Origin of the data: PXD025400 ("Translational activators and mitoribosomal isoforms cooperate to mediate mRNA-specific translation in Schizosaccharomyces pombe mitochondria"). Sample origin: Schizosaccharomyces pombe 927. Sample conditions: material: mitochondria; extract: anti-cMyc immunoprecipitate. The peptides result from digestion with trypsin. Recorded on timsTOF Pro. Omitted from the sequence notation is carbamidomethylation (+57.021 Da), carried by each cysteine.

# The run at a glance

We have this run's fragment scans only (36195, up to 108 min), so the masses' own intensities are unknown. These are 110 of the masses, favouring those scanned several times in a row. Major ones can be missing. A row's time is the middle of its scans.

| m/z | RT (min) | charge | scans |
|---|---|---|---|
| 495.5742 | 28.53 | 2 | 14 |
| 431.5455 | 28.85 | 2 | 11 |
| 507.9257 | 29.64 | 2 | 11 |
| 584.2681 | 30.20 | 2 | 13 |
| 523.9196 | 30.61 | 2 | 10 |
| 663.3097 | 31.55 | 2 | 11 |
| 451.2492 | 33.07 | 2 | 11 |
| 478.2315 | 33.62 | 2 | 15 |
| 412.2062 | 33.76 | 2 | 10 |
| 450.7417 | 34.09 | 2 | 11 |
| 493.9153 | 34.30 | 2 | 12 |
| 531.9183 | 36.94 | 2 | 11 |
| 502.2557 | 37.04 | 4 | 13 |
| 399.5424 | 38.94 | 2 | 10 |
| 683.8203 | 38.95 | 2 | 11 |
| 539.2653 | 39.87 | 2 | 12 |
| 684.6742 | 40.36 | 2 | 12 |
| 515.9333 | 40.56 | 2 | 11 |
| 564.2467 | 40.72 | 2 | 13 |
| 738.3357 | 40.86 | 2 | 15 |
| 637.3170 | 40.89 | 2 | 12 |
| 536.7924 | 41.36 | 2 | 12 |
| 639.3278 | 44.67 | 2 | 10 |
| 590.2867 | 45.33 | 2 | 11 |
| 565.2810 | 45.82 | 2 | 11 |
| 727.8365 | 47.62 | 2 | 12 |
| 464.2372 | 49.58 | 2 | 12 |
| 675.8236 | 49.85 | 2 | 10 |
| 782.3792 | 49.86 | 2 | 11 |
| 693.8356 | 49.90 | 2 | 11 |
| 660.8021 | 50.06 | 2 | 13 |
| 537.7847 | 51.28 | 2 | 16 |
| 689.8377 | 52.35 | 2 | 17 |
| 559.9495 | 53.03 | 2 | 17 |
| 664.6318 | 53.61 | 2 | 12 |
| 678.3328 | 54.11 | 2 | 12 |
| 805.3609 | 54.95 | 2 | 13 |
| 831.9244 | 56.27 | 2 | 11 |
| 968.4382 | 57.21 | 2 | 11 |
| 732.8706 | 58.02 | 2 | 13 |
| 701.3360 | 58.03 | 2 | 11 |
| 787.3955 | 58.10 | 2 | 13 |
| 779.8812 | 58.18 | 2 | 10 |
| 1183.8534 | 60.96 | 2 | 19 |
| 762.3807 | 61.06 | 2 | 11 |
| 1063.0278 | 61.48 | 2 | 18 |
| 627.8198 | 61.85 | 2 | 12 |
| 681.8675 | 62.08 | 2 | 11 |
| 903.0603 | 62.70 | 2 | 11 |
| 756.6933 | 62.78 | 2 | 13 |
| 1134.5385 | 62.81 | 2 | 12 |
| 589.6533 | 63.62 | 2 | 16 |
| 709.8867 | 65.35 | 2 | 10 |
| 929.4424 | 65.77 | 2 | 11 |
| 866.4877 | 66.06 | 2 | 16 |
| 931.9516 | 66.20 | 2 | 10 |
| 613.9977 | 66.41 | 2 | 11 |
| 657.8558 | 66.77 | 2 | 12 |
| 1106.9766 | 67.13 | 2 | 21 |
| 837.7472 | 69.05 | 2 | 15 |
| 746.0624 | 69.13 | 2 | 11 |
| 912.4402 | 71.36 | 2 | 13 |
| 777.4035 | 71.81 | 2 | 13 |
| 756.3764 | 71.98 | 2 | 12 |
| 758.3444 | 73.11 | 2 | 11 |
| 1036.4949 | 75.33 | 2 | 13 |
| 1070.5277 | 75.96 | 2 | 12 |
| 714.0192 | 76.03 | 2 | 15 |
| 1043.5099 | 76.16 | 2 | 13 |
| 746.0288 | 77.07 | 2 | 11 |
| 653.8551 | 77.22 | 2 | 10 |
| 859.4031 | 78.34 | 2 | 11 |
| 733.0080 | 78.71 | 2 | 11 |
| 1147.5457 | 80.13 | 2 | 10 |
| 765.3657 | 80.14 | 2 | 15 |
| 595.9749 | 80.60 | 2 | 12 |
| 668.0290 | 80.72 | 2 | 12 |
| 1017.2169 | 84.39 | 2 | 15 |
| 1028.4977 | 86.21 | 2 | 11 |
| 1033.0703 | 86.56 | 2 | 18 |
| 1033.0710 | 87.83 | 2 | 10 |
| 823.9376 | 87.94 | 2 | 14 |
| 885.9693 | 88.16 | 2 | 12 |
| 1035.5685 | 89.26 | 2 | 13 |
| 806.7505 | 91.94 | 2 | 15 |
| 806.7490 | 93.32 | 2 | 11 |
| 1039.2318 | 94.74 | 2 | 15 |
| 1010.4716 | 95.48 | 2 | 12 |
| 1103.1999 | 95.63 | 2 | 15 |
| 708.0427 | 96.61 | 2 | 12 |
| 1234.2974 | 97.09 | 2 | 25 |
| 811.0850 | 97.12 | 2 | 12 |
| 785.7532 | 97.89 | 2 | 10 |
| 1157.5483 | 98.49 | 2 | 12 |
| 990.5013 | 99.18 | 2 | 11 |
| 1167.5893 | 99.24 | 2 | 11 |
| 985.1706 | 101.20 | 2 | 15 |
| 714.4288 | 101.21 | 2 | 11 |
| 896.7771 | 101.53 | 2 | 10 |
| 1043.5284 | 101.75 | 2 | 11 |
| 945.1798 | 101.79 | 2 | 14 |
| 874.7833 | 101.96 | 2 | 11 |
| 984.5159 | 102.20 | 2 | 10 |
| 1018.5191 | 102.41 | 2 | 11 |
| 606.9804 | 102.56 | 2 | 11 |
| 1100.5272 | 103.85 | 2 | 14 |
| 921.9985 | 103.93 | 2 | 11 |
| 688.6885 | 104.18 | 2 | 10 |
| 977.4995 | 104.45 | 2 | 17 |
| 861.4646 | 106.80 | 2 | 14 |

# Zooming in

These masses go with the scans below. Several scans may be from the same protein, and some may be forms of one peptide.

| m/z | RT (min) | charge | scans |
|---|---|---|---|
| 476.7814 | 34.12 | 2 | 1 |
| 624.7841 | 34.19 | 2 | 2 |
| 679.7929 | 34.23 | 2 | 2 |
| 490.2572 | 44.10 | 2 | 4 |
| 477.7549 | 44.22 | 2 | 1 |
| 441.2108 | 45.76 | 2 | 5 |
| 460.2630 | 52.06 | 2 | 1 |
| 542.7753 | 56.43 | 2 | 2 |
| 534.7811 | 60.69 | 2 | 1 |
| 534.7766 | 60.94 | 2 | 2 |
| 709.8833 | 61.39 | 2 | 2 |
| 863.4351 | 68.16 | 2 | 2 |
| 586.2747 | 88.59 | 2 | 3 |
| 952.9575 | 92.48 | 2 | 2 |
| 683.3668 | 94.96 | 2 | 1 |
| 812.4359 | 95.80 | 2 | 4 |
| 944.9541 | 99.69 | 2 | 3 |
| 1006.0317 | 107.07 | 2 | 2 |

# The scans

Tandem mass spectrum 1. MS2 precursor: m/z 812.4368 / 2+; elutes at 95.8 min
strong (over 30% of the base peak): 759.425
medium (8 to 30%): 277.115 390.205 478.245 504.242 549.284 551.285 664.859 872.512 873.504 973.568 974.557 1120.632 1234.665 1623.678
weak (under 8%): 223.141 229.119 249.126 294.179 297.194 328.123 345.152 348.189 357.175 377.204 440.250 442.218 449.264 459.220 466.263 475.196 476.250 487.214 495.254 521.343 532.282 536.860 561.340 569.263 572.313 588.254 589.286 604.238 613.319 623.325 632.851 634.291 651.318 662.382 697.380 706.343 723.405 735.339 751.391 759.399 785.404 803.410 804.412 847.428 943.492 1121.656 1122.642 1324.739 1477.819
First choice: FELNFTLPIATTEK (confidence 0.99)
Source protein: SAM50-like protein SPAC17C9.06 (SPAC17C9.06, Q10478)
Assignments:
mz,ion
377.20,y3+ +TEK
478.25,y4+ +T
549.28,y5+ +A
662.38,y6+ +I
759.43,y7+ +P
872.51,y8+ +L
973.57,y9+ +T
1120.63,y10+ +F
1234.67,y11+ +N
277.12,b2+ +FE
390.21,b3+ +L
504.24,b4+ +N
651.32,b5+ +F
487.21,b4-NH3+
634.29,b5-NH3+
735.34,b6-NH3+
847.43,b7-H2O+
249.13,a2+
476.25,a4+
357.18,ELN internal
613.32,PIATTE internal

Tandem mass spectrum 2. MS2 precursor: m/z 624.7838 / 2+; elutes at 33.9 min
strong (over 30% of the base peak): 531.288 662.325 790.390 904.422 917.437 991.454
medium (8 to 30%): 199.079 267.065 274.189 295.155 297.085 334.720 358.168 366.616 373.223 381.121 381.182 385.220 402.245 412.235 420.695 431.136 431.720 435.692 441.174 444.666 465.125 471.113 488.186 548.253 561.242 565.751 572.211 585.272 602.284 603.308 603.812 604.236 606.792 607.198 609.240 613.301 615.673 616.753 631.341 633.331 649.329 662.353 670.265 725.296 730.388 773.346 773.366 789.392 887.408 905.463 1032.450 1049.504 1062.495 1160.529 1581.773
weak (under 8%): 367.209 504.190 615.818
First choice: ADASNQMEQVR (confidence 0.99)
Source protein: t-SNARE affecting a late Golgi compartment protein 1 (tlg1, Q9HGN3)
Assignments:
mz,ion
274.19,y2+ +VR
402.25,y3+ +Q
531.29,y4+ +E
662.33,y5+ +M
790.39,y6+ +Q
904.42,y7+ +N
991.45,y8+ +S
1062.50,y9+ +A
385.22,y3-NH3+
773.37,y6-NH3+
887.41,y7-NH3+
441.17,b5-H2O+

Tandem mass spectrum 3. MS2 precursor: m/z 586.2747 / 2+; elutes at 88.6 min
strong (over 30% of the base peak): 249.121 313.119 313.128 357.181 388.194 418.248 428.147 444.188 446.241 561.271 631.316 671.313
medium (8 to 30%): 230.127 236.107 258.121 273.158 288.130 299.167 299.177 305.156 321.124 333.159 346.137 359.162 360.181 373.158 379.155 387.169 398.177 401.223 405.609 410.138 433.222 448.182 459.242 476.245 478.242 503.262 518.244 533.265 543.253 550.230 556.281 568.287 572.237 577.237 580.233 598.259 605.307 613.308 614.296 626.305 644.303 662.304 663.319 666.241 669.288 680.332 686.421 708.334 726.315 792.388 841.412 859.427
First choice: GLQFGAGIDFM(+15.99) (confidence 0.99)
Source protein: SAM50-like protein SPAC17C9.06 (SPAC17C9.06, Q10478)
Assignments:
mz,ion
313.12,y2+ +FM(+15.99)
428.15,y3+ +D
598.26,y5+ +GI
669.29,y6+ +A
726.32,y7+ +G
299.17,b3+ +GLQ
446.24,b4+ +F
503.26,b5+ +G
631.32,b7+ +AG
859.43,b9+ +ID
249.12,y2-CH4SO+
410.14,y3-H2O+
580.23,y5-H2O+
556.28,b6-H2O+
613.31,b7-H2O+
614.30,b7-NH3+
841.41,b9-H2O+

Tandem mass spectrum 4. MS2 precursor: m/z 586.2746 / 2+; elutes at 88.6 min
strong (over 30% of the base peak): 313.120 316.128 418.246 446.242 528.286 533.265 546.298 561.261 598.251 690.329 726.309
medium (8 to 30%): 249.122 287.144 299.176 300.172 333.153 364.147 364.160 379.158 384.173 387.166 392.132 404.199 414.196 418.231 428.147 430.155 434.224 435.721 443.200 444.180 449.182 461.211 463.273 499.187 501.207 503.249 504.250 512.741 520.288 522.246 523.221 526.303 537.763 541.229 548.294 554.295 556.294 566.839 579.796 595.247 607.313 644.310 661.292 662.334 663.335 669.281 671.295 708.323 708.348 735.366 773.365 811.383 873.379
The same precursor as scan 3 and at about the same time. Shared peaks include scan 3's b4+, y2+, y3+, y5+, y6+ and y7+.
First choice: GLQFGAGIDFM(+15.99) (confidence 0.99)
Source protein: SAM50-like protein SPAC17C9.06 (SPAC17C9.06, Q10478)
Assignments:
mz,ion
313.12,y2+ +FM(+15.99)
428.15,y3+ +D
541.23,y4+ +I
598.25,y5+ +G
669.28,y6+ +A
726.31,y7+ +G
873.38,y8+ +F
446.24,b4+
249.12,y2-CH4SO+
364.15,y3-CH4SO+
523.22,y4-H2O+
556.29,b6-H2O+
418.25,a4+
333.15,QFG internal

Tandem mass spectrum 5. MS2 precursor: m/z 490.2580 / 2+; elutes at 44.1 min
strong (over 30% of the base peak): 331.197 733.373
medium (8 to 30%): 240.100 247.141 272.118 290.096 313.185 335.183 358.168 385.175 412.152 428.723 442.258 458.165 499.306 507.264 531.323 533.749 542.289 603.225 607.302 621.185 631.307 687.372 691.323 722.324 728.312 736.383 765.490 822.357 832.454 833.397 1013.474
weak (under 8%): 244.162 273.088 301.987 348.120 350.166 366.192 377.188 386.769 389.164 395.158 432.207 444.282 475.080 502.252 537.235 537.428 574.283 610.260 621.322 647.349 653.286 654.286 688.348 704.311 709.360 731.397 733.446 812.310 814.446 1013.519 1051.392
First choice: FVSDSIPSK (confidence 0.99)
Source protein: Thioredoxin domain-containing protein C13F5.05, mitochondrial (SPAC13F5.05, O13704)
Assignments:
mz,ion
331.20,y3+ +PSK
444.28,y4+ +I
531.32,y5+ +S
733.37,y7+ +SD
832.45,y8+ +V
247.14,b2+ +FV
833.40,b8+
313.19,y3-H2O+
814.45,y8-H2O+
631.31,b6-H2O+
290.10,SDS internal
389.16,VSDS internal

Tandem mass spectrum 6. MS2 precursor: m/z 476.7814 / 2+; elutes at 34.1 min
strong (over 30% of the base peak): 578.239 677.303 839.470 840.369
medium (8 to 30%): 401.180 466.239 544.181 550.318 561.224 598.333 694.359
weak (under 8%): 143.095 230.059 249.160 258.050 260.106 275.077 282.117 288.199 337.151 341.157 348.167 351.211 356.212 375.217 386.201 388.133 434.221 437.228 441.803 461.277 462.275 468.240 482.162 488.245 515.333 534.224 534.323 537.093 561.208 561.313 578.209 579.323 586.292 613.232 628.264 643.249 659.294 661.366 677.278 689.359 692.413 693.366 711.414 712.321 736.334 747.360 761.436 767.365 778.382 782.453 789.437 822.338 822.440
First choice: IGALHSLNK (confidence 0.99)
Source protein: SAM50-like protein SPAC17C9.06 (SPAC17C9.06, Q10478)
Assignments:
mz,ion
461.28,y4+
598.33,y5+ +H
711.41,y6+ +L
356.21,y6++
782.45,y7+ +A
839.47,y8+ +G
579.32,b6+
692.41,b7+ +L
822.44,y8-NH3+
561.31,b6-H2O+
789.44,b8-NH3+

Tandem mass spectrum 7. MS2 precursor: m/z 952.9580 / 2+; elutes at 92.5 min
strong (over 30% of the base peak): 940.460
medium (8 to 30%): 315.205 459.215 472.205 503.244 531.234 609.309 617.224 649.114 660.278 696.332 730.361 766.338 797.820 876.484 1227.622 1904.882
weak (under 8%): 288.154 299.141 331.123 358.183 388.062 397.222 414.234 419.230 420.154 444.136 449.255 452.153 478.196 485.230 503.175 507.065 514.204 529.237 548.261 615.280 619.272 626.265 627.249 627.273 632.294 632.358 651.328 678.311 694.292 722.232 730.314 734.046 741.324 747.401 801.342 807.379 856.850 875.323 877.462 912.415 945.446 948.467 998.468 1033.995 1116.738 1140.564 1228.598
First choice: SLSNEFSSLPFSFM(+15.99)PAK (confidence 0.99)
Source protein: Thioredoxin domain-containing protein C13F5.05, mitochondrial (SPAC13F5.05, O13704)
Assignments:
mz,ion
315.21,y3+ +PAK
609.31,y5+ +FM(+15.99)
696.33,y6+ +S
940.46,y8+ +PF
1140.56,y10+ +SL
1227.62,y11+ +S
288.15,b3+ +SLS
531.23,b5+ +NE
678.31,b6+ +F
503.24,a5+
331.12,SNE internal
478.20,SNEF internal
626.27,PFSFM(+15.99) internal

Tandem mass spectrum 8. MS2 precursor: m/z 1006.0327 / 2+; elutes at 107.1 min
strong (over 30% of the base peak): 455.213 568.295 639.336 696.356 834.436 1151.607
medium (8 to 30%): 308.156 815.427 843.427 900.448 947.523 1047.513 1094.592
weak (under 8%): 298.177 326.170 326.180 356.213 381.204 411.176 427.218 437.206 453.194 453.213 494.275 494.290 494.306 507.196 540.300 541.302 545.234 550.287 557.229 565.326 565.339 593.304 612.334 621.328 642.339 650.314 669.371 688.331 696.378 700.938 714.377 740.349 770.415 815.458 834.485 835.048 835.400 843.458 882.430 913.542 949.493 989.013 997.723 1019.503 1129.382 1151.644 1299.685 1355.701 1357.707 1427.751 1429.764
First choice: QTLELAGFGFLPGDASFLK (confidence 0.90)
Source protein: SAM50-like protein SPAC17C9.06 (SPAC17C9.06, Q10478)
Assignments:
mz,ion
494.29,y4+
565.34,y5+ +A
834.44,y8+ +PGD
947.52,y9+ +L
1094.59,y10+ +F
1151.61,y11+ +G
1355.70,y13+ +GF
770.42,y15++ +LA
326.17,b3-NH3+
455.21,b4-NH3+
568.30,b5-NH3+
639.34,b6-NH3+
696.36,b7-NH3+
843.43,b8-NH3+
900.45,b9-NH3+
1047.51,b10-NH3+

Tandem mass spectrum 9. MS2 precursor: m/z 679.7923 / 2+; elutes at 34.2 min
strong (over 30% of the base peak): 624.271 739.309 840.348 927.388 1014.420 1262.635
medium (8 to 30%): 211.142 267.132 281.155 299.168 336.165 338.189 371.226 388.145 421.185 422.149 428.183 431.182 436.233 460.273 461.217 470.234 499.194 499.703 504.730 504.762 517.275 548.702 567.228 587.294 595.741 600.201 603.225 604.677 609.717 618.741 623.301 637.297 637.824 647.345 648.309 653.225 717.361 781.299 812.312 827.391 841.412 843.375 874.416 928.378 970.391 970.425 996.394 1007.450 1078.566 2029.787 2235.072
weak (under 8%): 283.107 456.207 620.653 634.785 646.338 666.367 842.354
First choice: GSSLSSTDYNGDR (confidence 0.99)
Source protein: Thioredoxin domain-containing protein C13F5.05, mitochondrial (SPAC13F5.05, O13704)
Assignments:
mz,ion
461.22,y4+
624.27,y5+ +Y
739.31,y6+ +D
840.35,y7+ +T
927.39,y8+ +S
1014.42,y9+ +S
996.39,y9-H2O+
499.19,y9-NH3++

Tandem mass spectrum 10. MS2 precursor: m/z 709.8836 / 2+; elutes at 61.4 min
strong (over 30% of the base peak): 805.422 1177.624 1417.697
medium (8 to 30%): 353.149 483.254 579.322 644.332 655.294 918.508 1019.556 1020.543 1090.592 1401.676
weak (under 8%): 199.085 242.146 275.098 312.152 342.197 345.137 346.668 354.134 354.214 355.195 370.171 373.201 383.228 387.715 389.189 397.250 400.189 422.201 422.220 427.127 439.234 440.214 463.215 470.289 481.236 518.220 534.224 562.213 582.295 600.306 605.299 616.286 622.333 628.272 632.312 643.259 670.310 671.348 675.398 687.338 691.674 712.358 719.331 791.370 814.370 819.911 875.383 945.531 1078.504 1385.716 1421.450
First choice: IQSATLPEYQIR (confidence 0.99)
Source protein: Pre-mRNA-splicing factor cwf12 (cwf12, O74370)
Assignments:
mz,ion
579.32,y4+
805.42,y6+ +PE
918.51,y7+ +L
1019.56,y8+ +T
1090.59,y9+ +A
1177.62,y10+ +S
483.25,b5-H2O+
383.23,ATLP internal

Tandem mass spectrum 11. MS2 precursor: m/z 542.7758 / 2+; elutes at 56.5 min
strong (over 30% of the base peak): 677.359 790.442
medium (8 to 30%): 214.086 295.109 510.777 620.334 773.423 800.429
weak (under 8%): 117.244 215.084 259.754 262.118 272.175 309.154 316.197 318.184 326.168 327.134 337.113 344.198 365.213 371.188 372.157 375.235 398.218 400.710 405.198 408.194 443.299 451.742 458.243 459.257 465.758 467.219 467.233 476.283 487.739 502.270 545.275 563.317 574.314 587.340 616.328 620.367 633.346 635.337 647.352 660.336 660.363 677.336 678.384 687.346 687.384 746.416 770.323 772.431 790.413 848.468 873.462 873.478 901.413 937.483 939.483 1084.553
First choice: FM(+15.99)LGGSTSLR (confidence 0.99)
Source protein: SAM50-like protein SPAC17C9.06 (SPAC17C9.06, Q10478)
Assignments:
mz,ion
375.24,y3+ +SLR
476.28,y4+ +T
563.32,y5+ +S
620.33,y6+ +G
677.36,y7+ +G
790.44,y8+ +L
937.48,y9+ +M(+15.99)
295.11,b2+ +FM(+15.99)
408.19,b3+ +L
459.26,y4-NH3+
660.34,y7-NH3+
772.43,y8-H2O+
773.42,y8-NH3+
873.48,y9-CH4SO+
344.20,b3-CH4SO+
458.24,b5-CH4SO+
545.28,b6-CH4SO+
510.78,precursor-CH4SO++
1084.55,precursor+

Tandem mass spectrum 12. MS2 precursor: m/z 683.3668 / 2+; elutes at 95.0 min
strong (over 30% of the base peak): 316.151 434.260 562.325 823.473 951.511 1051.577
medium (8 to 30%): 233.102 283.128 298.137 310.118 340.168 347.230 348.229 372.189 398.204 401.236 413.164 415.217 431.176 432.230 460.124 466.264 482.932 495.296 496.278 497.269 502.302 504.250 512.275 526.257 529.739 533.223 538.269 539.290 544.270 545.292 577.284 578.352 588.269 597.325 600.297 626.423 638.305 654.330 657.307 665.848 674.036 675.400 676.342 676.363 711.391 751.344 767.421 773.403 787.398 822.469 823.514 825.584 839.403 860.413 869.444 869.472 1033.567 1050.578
First choice: DSIVEFLQSSIK (confidence 0.99)
Source protein: Thioredoxin domain-containing protein C13F5.05, mitochondrial (SPAC13F5.05, O13704)
Assignments:
mz,ion
347.23,y3+ +SIK
434.26,y4+ +S
562.33,y5+ +Q
675.40,y6+ +L
822.47,y7+ +F
951.51,y8+ +E
1050.58,y9+ +V
316.15,b3+ +DSI
415.22,b4+ +V
544.27,b5+ +E
545.29,y5-NH3+
1033.57,y9-NH3+
298.14,b3-H2O+
526.26,b5-H2O+

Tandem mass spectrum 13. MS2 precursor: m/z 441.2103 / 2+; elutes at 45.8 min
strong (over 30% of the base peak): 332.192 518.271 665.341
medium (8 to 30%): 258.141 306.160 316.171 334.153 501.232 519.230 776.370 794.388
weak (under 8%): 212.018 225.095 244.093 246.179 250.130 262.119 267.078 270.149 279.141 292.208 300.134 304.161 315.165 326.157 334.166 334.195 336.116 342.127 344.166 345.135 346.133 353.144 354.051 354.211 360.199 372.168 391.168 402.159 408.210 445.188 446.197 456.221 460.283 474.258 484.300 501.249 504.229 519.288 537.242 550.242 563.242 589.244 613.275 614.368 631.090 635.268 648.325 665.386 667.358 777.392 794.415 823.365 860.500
First choice: SEFWGQK (confidence 0.99)
Source protein: SAM50-like protein SPAC17C9.06 (SPAC17C9.06, Q10478)
Assignments:
mz,ion
332.19,y3+ +GQK
518.27,y4+ +W
665.34,y5+ +F
794.39,y6+ +E
258.14,y2-NH3+
315.17,y3-NH3+
501.25,y4-NH3+
648.33,y5-NH3+
776.37,y6-H2O+
346.13,b3-H2O+
589.24,b5-H2O+
306.16,FW-CO internal
334.15,FW internal
372.17,WGQ internal

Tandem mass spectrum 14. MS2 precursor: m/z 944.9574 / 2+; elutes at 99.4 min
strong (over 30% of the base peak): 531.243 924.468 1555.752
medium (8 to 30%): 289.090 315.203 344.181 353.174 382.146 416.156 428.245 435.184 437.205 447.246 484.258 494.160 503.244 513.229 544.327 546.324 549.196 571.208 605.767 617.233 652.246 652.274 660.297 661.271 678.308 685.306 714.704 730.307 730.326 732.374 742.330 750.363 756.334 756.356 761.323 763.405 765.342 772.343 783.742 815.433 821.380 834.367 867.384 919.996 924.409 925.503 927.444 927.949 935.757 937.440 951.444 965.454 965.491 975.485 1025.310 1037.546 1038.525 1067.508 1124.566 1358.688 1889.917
Compared with scan 7, the neutral mass is about 16.00 Da lighter. Shared peaks include scan 7's b5+, b6+ and y3+. Moved by the same mass: scan 7's y8+ to 924.47, y10+ to 1124.57.
First choice: SLSNEFSSLPFSFMPAK (confidence 0.90)
Source protein: Thioredoxin domain-containing protein C13F5.05, mitochondrial (SPAC13F5.05, O13704)
Assignments:
mz,ion
315.20,y3+ +PAK
924.47,y8+
1037.55,y9+ +L
1124.57,y10+ +S
1358.69,y12+ +FS
531.24,b5+
678.31,b6+ +F
765.34,b7+ +S
965.45,b9+ +SL
513.23,b5-H2O+
660.30,b6-H2O+
661.27,b6-NH3+
834.37,b8-H2O+
503.24,a5+

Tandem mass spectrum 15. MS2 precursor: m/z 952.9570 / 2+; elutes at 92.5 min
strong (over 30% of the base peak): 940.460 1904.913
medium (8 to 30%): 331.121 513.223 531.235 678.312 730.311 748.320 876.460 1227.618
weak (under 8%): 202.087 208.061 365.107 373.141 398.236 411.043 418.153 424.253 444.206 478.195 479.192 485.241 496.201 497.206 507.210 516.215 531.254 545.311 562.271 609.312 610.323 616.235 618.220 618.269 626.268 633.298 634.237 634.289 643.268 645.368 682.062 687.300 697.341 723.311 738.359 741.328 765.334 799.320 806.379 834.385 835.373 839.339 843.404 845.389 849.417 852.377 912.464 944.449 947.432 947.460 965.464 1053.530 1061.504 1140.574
Same precursor as scan 7 and at about the same time. Shared peaks include that scan's b5+, b6+, y5+, y8+, y10+ and y11+.
First choice: SLSNEFSSLPFSFM(+15.99)PAK (confidence 0.90)
Source protein: Thioredoxin domain-containing protein C13F5.05, mitochondrial (SPAC13F5.05, O13704)
Assignments:
mz,ion
609.31,y5+
843.40,y7+ +FS
940.46,y8+ +P
1053.53,y9+ +L
1140.57,y10+ +S
1227.62,y11+ +S
531.24,b5+
678.31,b6+ +F
765.33,b7+ +S
852.38,b8+ +S
965.46,b9+ +L
545.31,y5-CH4SO+
876.46,y8-CH4SO+
562.27,y10-NH3++
513.22,b5-H2O+
748.32,b7-NH3+
947.46,b9-H2O+
944.45,precursor-NH3++
1904.91,precursor+
444.21,LSNE internal
478.20,SNEF internal
626.27,PFSFM(+15.99) internal

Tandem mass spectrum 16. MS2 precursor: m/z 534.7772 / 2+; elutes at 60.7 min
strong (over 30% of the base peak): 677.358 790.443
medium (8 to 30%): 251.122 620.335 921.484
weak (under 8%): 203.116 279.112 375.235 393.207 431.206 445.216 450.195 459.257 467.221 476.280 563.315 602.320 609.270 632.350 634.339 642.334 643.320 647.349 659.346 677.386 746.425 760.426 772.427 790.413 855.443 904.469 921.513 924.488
Compared with scan 11, this peptide measures about 16.00 Da lighter. Recurring here: that scan's y3+, y4+, y5+, y6+, y7+ and y8+. Moved by the same mass: that scan's b2+ to 279.11, y9+ to 921.48.
First choice: FMLGGSTSLR (confidence 0.99)
Source protein: SAM50-like protein SPAC17C9.06 (SPAC17C9.06, Q10478)
Assignments:
mz,ion
375.24,y3+ +SLR
476.28,y4+ +T
563.32,y5+ +S
620.34,y6+ +G
677.36,y7+ +G
790.44,y8+ +L
921.48,y9+ +M
279.11,b2+ +FM
459.26,y4-NH3+
602.32,y6-H2O+
659.35,y7-H2O+
772.43,y8-H2O+
431.21,b4-H2O+
251.12,a2+

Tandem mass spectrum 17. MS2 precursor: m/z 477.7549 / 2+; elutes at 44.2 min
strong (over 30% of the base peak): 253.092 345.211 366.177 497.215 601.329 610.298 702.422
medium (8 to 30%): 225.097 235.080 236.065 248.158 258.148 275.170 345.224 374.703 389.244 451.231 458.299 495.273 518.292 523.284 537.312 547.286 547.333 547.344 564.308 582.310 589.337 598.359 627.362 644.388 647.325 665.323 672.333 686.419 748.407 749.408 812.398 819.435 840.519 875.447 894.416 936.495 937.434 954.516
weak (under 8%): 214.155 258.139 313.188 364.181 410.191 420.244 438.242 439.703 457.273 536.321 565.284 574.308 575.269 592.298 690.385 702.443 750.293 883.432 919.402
First choice: DHLMIPTK (confidence 0.99)
Source protein: SAM50-like protein SPAC17C9.06 (SPAC17C9.06, Q10478)
Assignments:
mz,ion
248.16,y2+ +TK
345.21,y3+ +P
458.30,y4+ +I
589.34,y5+ +M
702.42,y6+ +L
420.24,y7++ +H
253.09,b2+ +DH
366.18,b3+ +L
497.22,b4+ +M
610.30,b5+ +I
235.08,b2-H2O+
592.30,b5-H2O+
225.10,a2+
495.27,HLMI internal

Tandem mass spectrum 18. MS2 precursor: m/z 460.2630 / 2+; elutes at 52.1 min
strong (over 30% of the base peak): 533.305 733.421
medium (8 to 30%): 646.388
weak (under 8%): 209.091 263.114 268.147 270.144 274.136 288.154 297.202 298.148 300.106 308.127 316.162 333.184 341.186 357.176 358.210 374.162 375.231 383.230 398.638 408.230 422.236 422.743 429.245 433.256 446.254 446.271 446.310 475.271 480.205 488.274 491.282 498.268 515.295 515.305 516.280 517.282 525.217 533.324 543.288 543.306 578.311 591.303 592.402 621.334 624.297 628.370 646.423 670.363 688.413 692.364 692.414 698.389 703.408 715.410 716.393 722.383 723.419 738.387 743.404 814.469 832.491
First choice: SVSLSLSAR (confidence 0.99)
Source protein: SAM50-like protein SPAC17C9.06 (SPAC17C9.06, Q10478)
Assignments:
mz,ion
333.18,y3+ +SAR
446.27,y4+ +L
533.31,y5+ +S
646.39,y6+ +L
733.42,y7+ +S
832.49,y8+ +V
274.14,b3+ +SVS
316.16,y3-NH3+
429.25,y4-NH3+
515.30,y5-H2O+
516.28,y5-NH3+
715.41,y7-H2O+
716.39,y7-NH3+
358.21,y7-H2O++
270.14,SLS-H2O internal
288.15,SLS internal

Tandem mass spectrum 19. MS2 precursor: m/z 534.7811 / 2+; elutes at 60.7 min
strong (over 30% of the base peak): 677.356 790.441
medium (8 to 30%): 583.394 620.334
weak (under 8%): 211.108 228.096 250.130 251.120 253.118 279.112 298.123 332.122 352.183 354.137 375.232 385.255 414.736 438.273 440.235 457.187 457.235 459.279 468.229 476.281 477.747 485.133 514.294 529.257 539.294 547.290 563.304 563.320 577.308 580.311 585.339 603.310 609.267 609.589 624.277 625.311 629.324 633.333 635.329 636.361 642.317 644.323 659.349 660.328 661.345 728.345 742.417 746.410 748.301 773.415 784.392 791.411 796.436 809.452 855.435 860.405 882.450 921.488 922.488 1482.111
Same precursor as scan 16 and at about the same time. Recurring here: scan 16's b2+, y3+, y4+, y5+, y6+, y7+, y8+ and y9+.
First choice: FMLGGSTSLR (confidence 0.99)
Source protein: SAM50-like protein SPAC17C9.06 (SPAC17C9.06, Q10478)
Assignments:
mz,ion
375.23,y3+ +SLR
476.28,y4+ +T
563.32,y5+ +S
620.33,y6+ +G
677.36,y7+ +G
790.44,y8+ +L
921.49,y9+ +M
279.11,b2+ +FM
603.31,y6-NH3+
659.35,y7-H2O+
660.33,y7-NH3+
773.42,y8-NH3+
251.12,a2+
922.49,y9+ iso1

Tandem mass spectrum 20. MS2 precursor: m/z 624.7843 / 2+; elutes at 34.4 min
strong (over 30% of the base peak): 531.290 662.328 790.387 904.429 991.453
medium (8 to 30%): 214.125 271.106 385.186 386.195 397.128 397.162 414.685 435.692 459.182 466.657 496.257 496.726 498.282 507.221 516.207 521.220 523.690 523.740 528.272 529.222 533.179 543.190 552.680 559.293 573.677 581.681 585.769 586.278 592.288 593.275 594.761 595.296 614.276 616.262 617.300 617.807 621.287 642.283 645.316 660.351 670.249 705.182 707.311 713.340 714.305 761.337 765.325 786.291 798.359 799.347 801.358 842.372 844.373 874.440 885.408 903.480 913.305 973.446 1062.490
Same precursor as scan 2 and at about the same time. Shared peaks include that scan's y4+, y5+, y6+, y7+, y8+ and y9+.
First choice: ADASNQMEQVR (confidence 0.99)
Source protein: t-SNARE affecting a late Golgi compartment protein 1 (tlg1, Q9HGN3)
Assignments:
mz,ion
531.29,y4+
662.33,y5+ +M
790.39,y6+ +Q
904.43,y7+ +N
991.45,y8+ +S
1062.49,y9+ +A
459.18,b5+
973.45,y8-H2O+

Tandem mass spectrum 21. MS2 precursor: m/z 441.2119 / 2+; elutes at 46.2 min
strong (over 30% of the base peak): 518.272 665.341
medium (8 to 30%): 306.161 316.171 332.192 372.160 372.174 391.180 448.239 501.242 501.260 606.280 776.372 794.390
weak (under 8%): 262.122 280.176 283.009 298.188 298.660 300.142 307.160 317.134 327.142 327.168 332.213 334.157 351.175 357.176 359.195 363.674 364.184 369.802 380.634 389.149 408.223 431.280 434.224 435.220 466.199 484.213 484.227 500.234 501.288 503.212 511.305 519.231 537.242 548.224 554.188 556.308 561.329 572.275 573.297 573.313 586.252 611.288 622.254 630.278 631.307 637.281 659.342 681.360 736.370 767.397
Same precursor as scan 13 and at about the same time. Recurring here: that scan's y3+, y4+, y5+ and y6+.
First choice: SEFWGQK (confidence 0.95)
Source protein: SAM50-like protein SPAC17C9.06 (SPAC17C9.06, Q10478)
Assignments:
mz,ion
332.19,y3+ +GQK
518.27,y4+ +W
665.34,y5+ +F
794.39,y6+ +E
501.24,y4-NH3+
776.37,y6-H2O+
519.23,FWGQ internal

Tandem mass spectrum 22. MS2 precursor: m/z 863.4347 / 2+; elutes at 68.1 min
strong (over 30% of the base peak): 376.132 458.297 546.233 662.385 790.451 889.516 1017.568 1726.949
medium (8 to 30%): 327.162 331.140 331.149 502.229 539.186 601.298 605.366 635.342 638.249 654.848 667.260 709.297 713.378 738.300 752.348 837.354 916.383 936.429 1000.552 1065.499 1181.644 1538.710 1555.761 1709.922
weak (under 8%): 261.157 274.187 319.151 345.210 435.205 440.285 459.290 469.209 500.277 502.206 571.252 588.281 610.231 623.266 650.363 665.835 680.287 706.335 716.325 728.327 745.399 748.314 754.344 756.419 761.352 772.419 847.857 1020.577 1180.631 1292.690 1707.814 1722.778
First choice: AVCSQYQVQGFPTIK (confidence 0.99)
Source protein: Thioredoxin domain-containing protein C13F5.05, mitochondrial (SPAC13F5.05, O13704)
Assignments:
mz,ion
458.30,y4+
605.37,y5+ +F
662.39,y6+ +G
790.45,y7+ +Q
889.52,y8+ +V
1017.57,y9+ +Q
1180.63,y10+ +Y
654.85,y11++ +Q
1555.76,y13+ +CS
331.14,b3+ +AVC
546.23,b5+ +SQ
709.30,b6+ +Y
837.35,b7+ +Q
936.43,b8+ +V
440.29,y4-H2O+
1000.55,y9-NH3+
500.28,y9-H2O++
1538.71,y13-NH3+

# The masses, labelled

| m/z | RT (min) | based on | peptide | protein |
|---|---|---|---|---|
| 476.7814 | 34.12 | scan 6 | IGALHSLNK | SPAC17C9.06 |
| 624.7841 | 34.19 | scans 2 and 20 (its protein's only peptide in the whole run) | ADASNQMEQVR | tlg1 (rests on one peptide) |
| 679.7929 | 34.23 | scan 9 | GSSLSSTDYNGDR | SPAC13F5.05 |
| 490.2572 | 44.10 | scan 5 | FVSDSIPSK | SPAC13F5.05 |
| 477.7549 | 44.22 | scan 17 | DHLMIPTK | SPAC17C9.06 |
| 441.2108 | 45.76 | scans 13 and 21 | SEFWGQK | SPAC17C9.06 |
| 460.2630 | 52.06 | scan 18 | SVSLSLSAR | SPAC17C9.06 |
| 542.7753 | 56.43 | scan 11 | FM(+15.99)LGGSTSLR | SPAC17C9.06 |
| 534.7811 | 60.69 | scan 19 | FMLGGSTSLR | SPAC17C9.06 |
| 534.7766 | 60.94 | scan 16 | FMLGGSTSLR | SPAC17C9.06 |
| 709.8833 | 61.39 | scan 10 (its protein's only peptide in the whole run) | IQSATLPEYQIR | cwf12 (rests on one peptide) |
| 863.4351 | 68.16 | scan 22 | AVCSQYQVQGFPTIK | SPAC13F5.05 |
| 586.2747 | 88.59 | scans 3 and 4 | GLQFGAGIDFM(+15.99) | SPAC17C9.06 |
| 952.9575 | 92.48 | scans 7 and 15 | SLSNEFSSLPFSFM(+15.99)PAK | SPAC13F5.05 |
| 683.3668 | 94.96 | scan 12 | DSIVEFLQSSIK | SPAC13F5.05 |
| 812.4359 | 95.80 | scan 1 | FELNFTLPIATTEK | SPAC17C9.06 |
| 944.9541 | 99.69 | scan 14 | SLSNEFSSLPFSFMPAK | SPAC13F5.05 |
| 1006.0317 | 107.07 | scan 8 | QTLELAGFGFLPGDASFLK | SPAC17C9.06 |

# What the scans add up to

- Scans 1, 3, 4, 6, 8, 11, 13, 16, 17, 18, 19 and 21: 8 peptides of SAM50-like protein SPAC17C9.06 (SPAC17C9.06, Q10478). These scans cover residues 276-283, 289-314, 323-340, 349-358, 446-459 and 465-475 of its 475 residues.
- Scans 5, 7, 9, 12, 14, 15 and 22: 5 peptides of Thioredoxin domain-containing protein C13F5.05, mitochondrial (SPAC13F5.05, O13704). These scans cover residues 95-109, 117-129, 137-145, 183-199 and 239-250 of its 363 residues.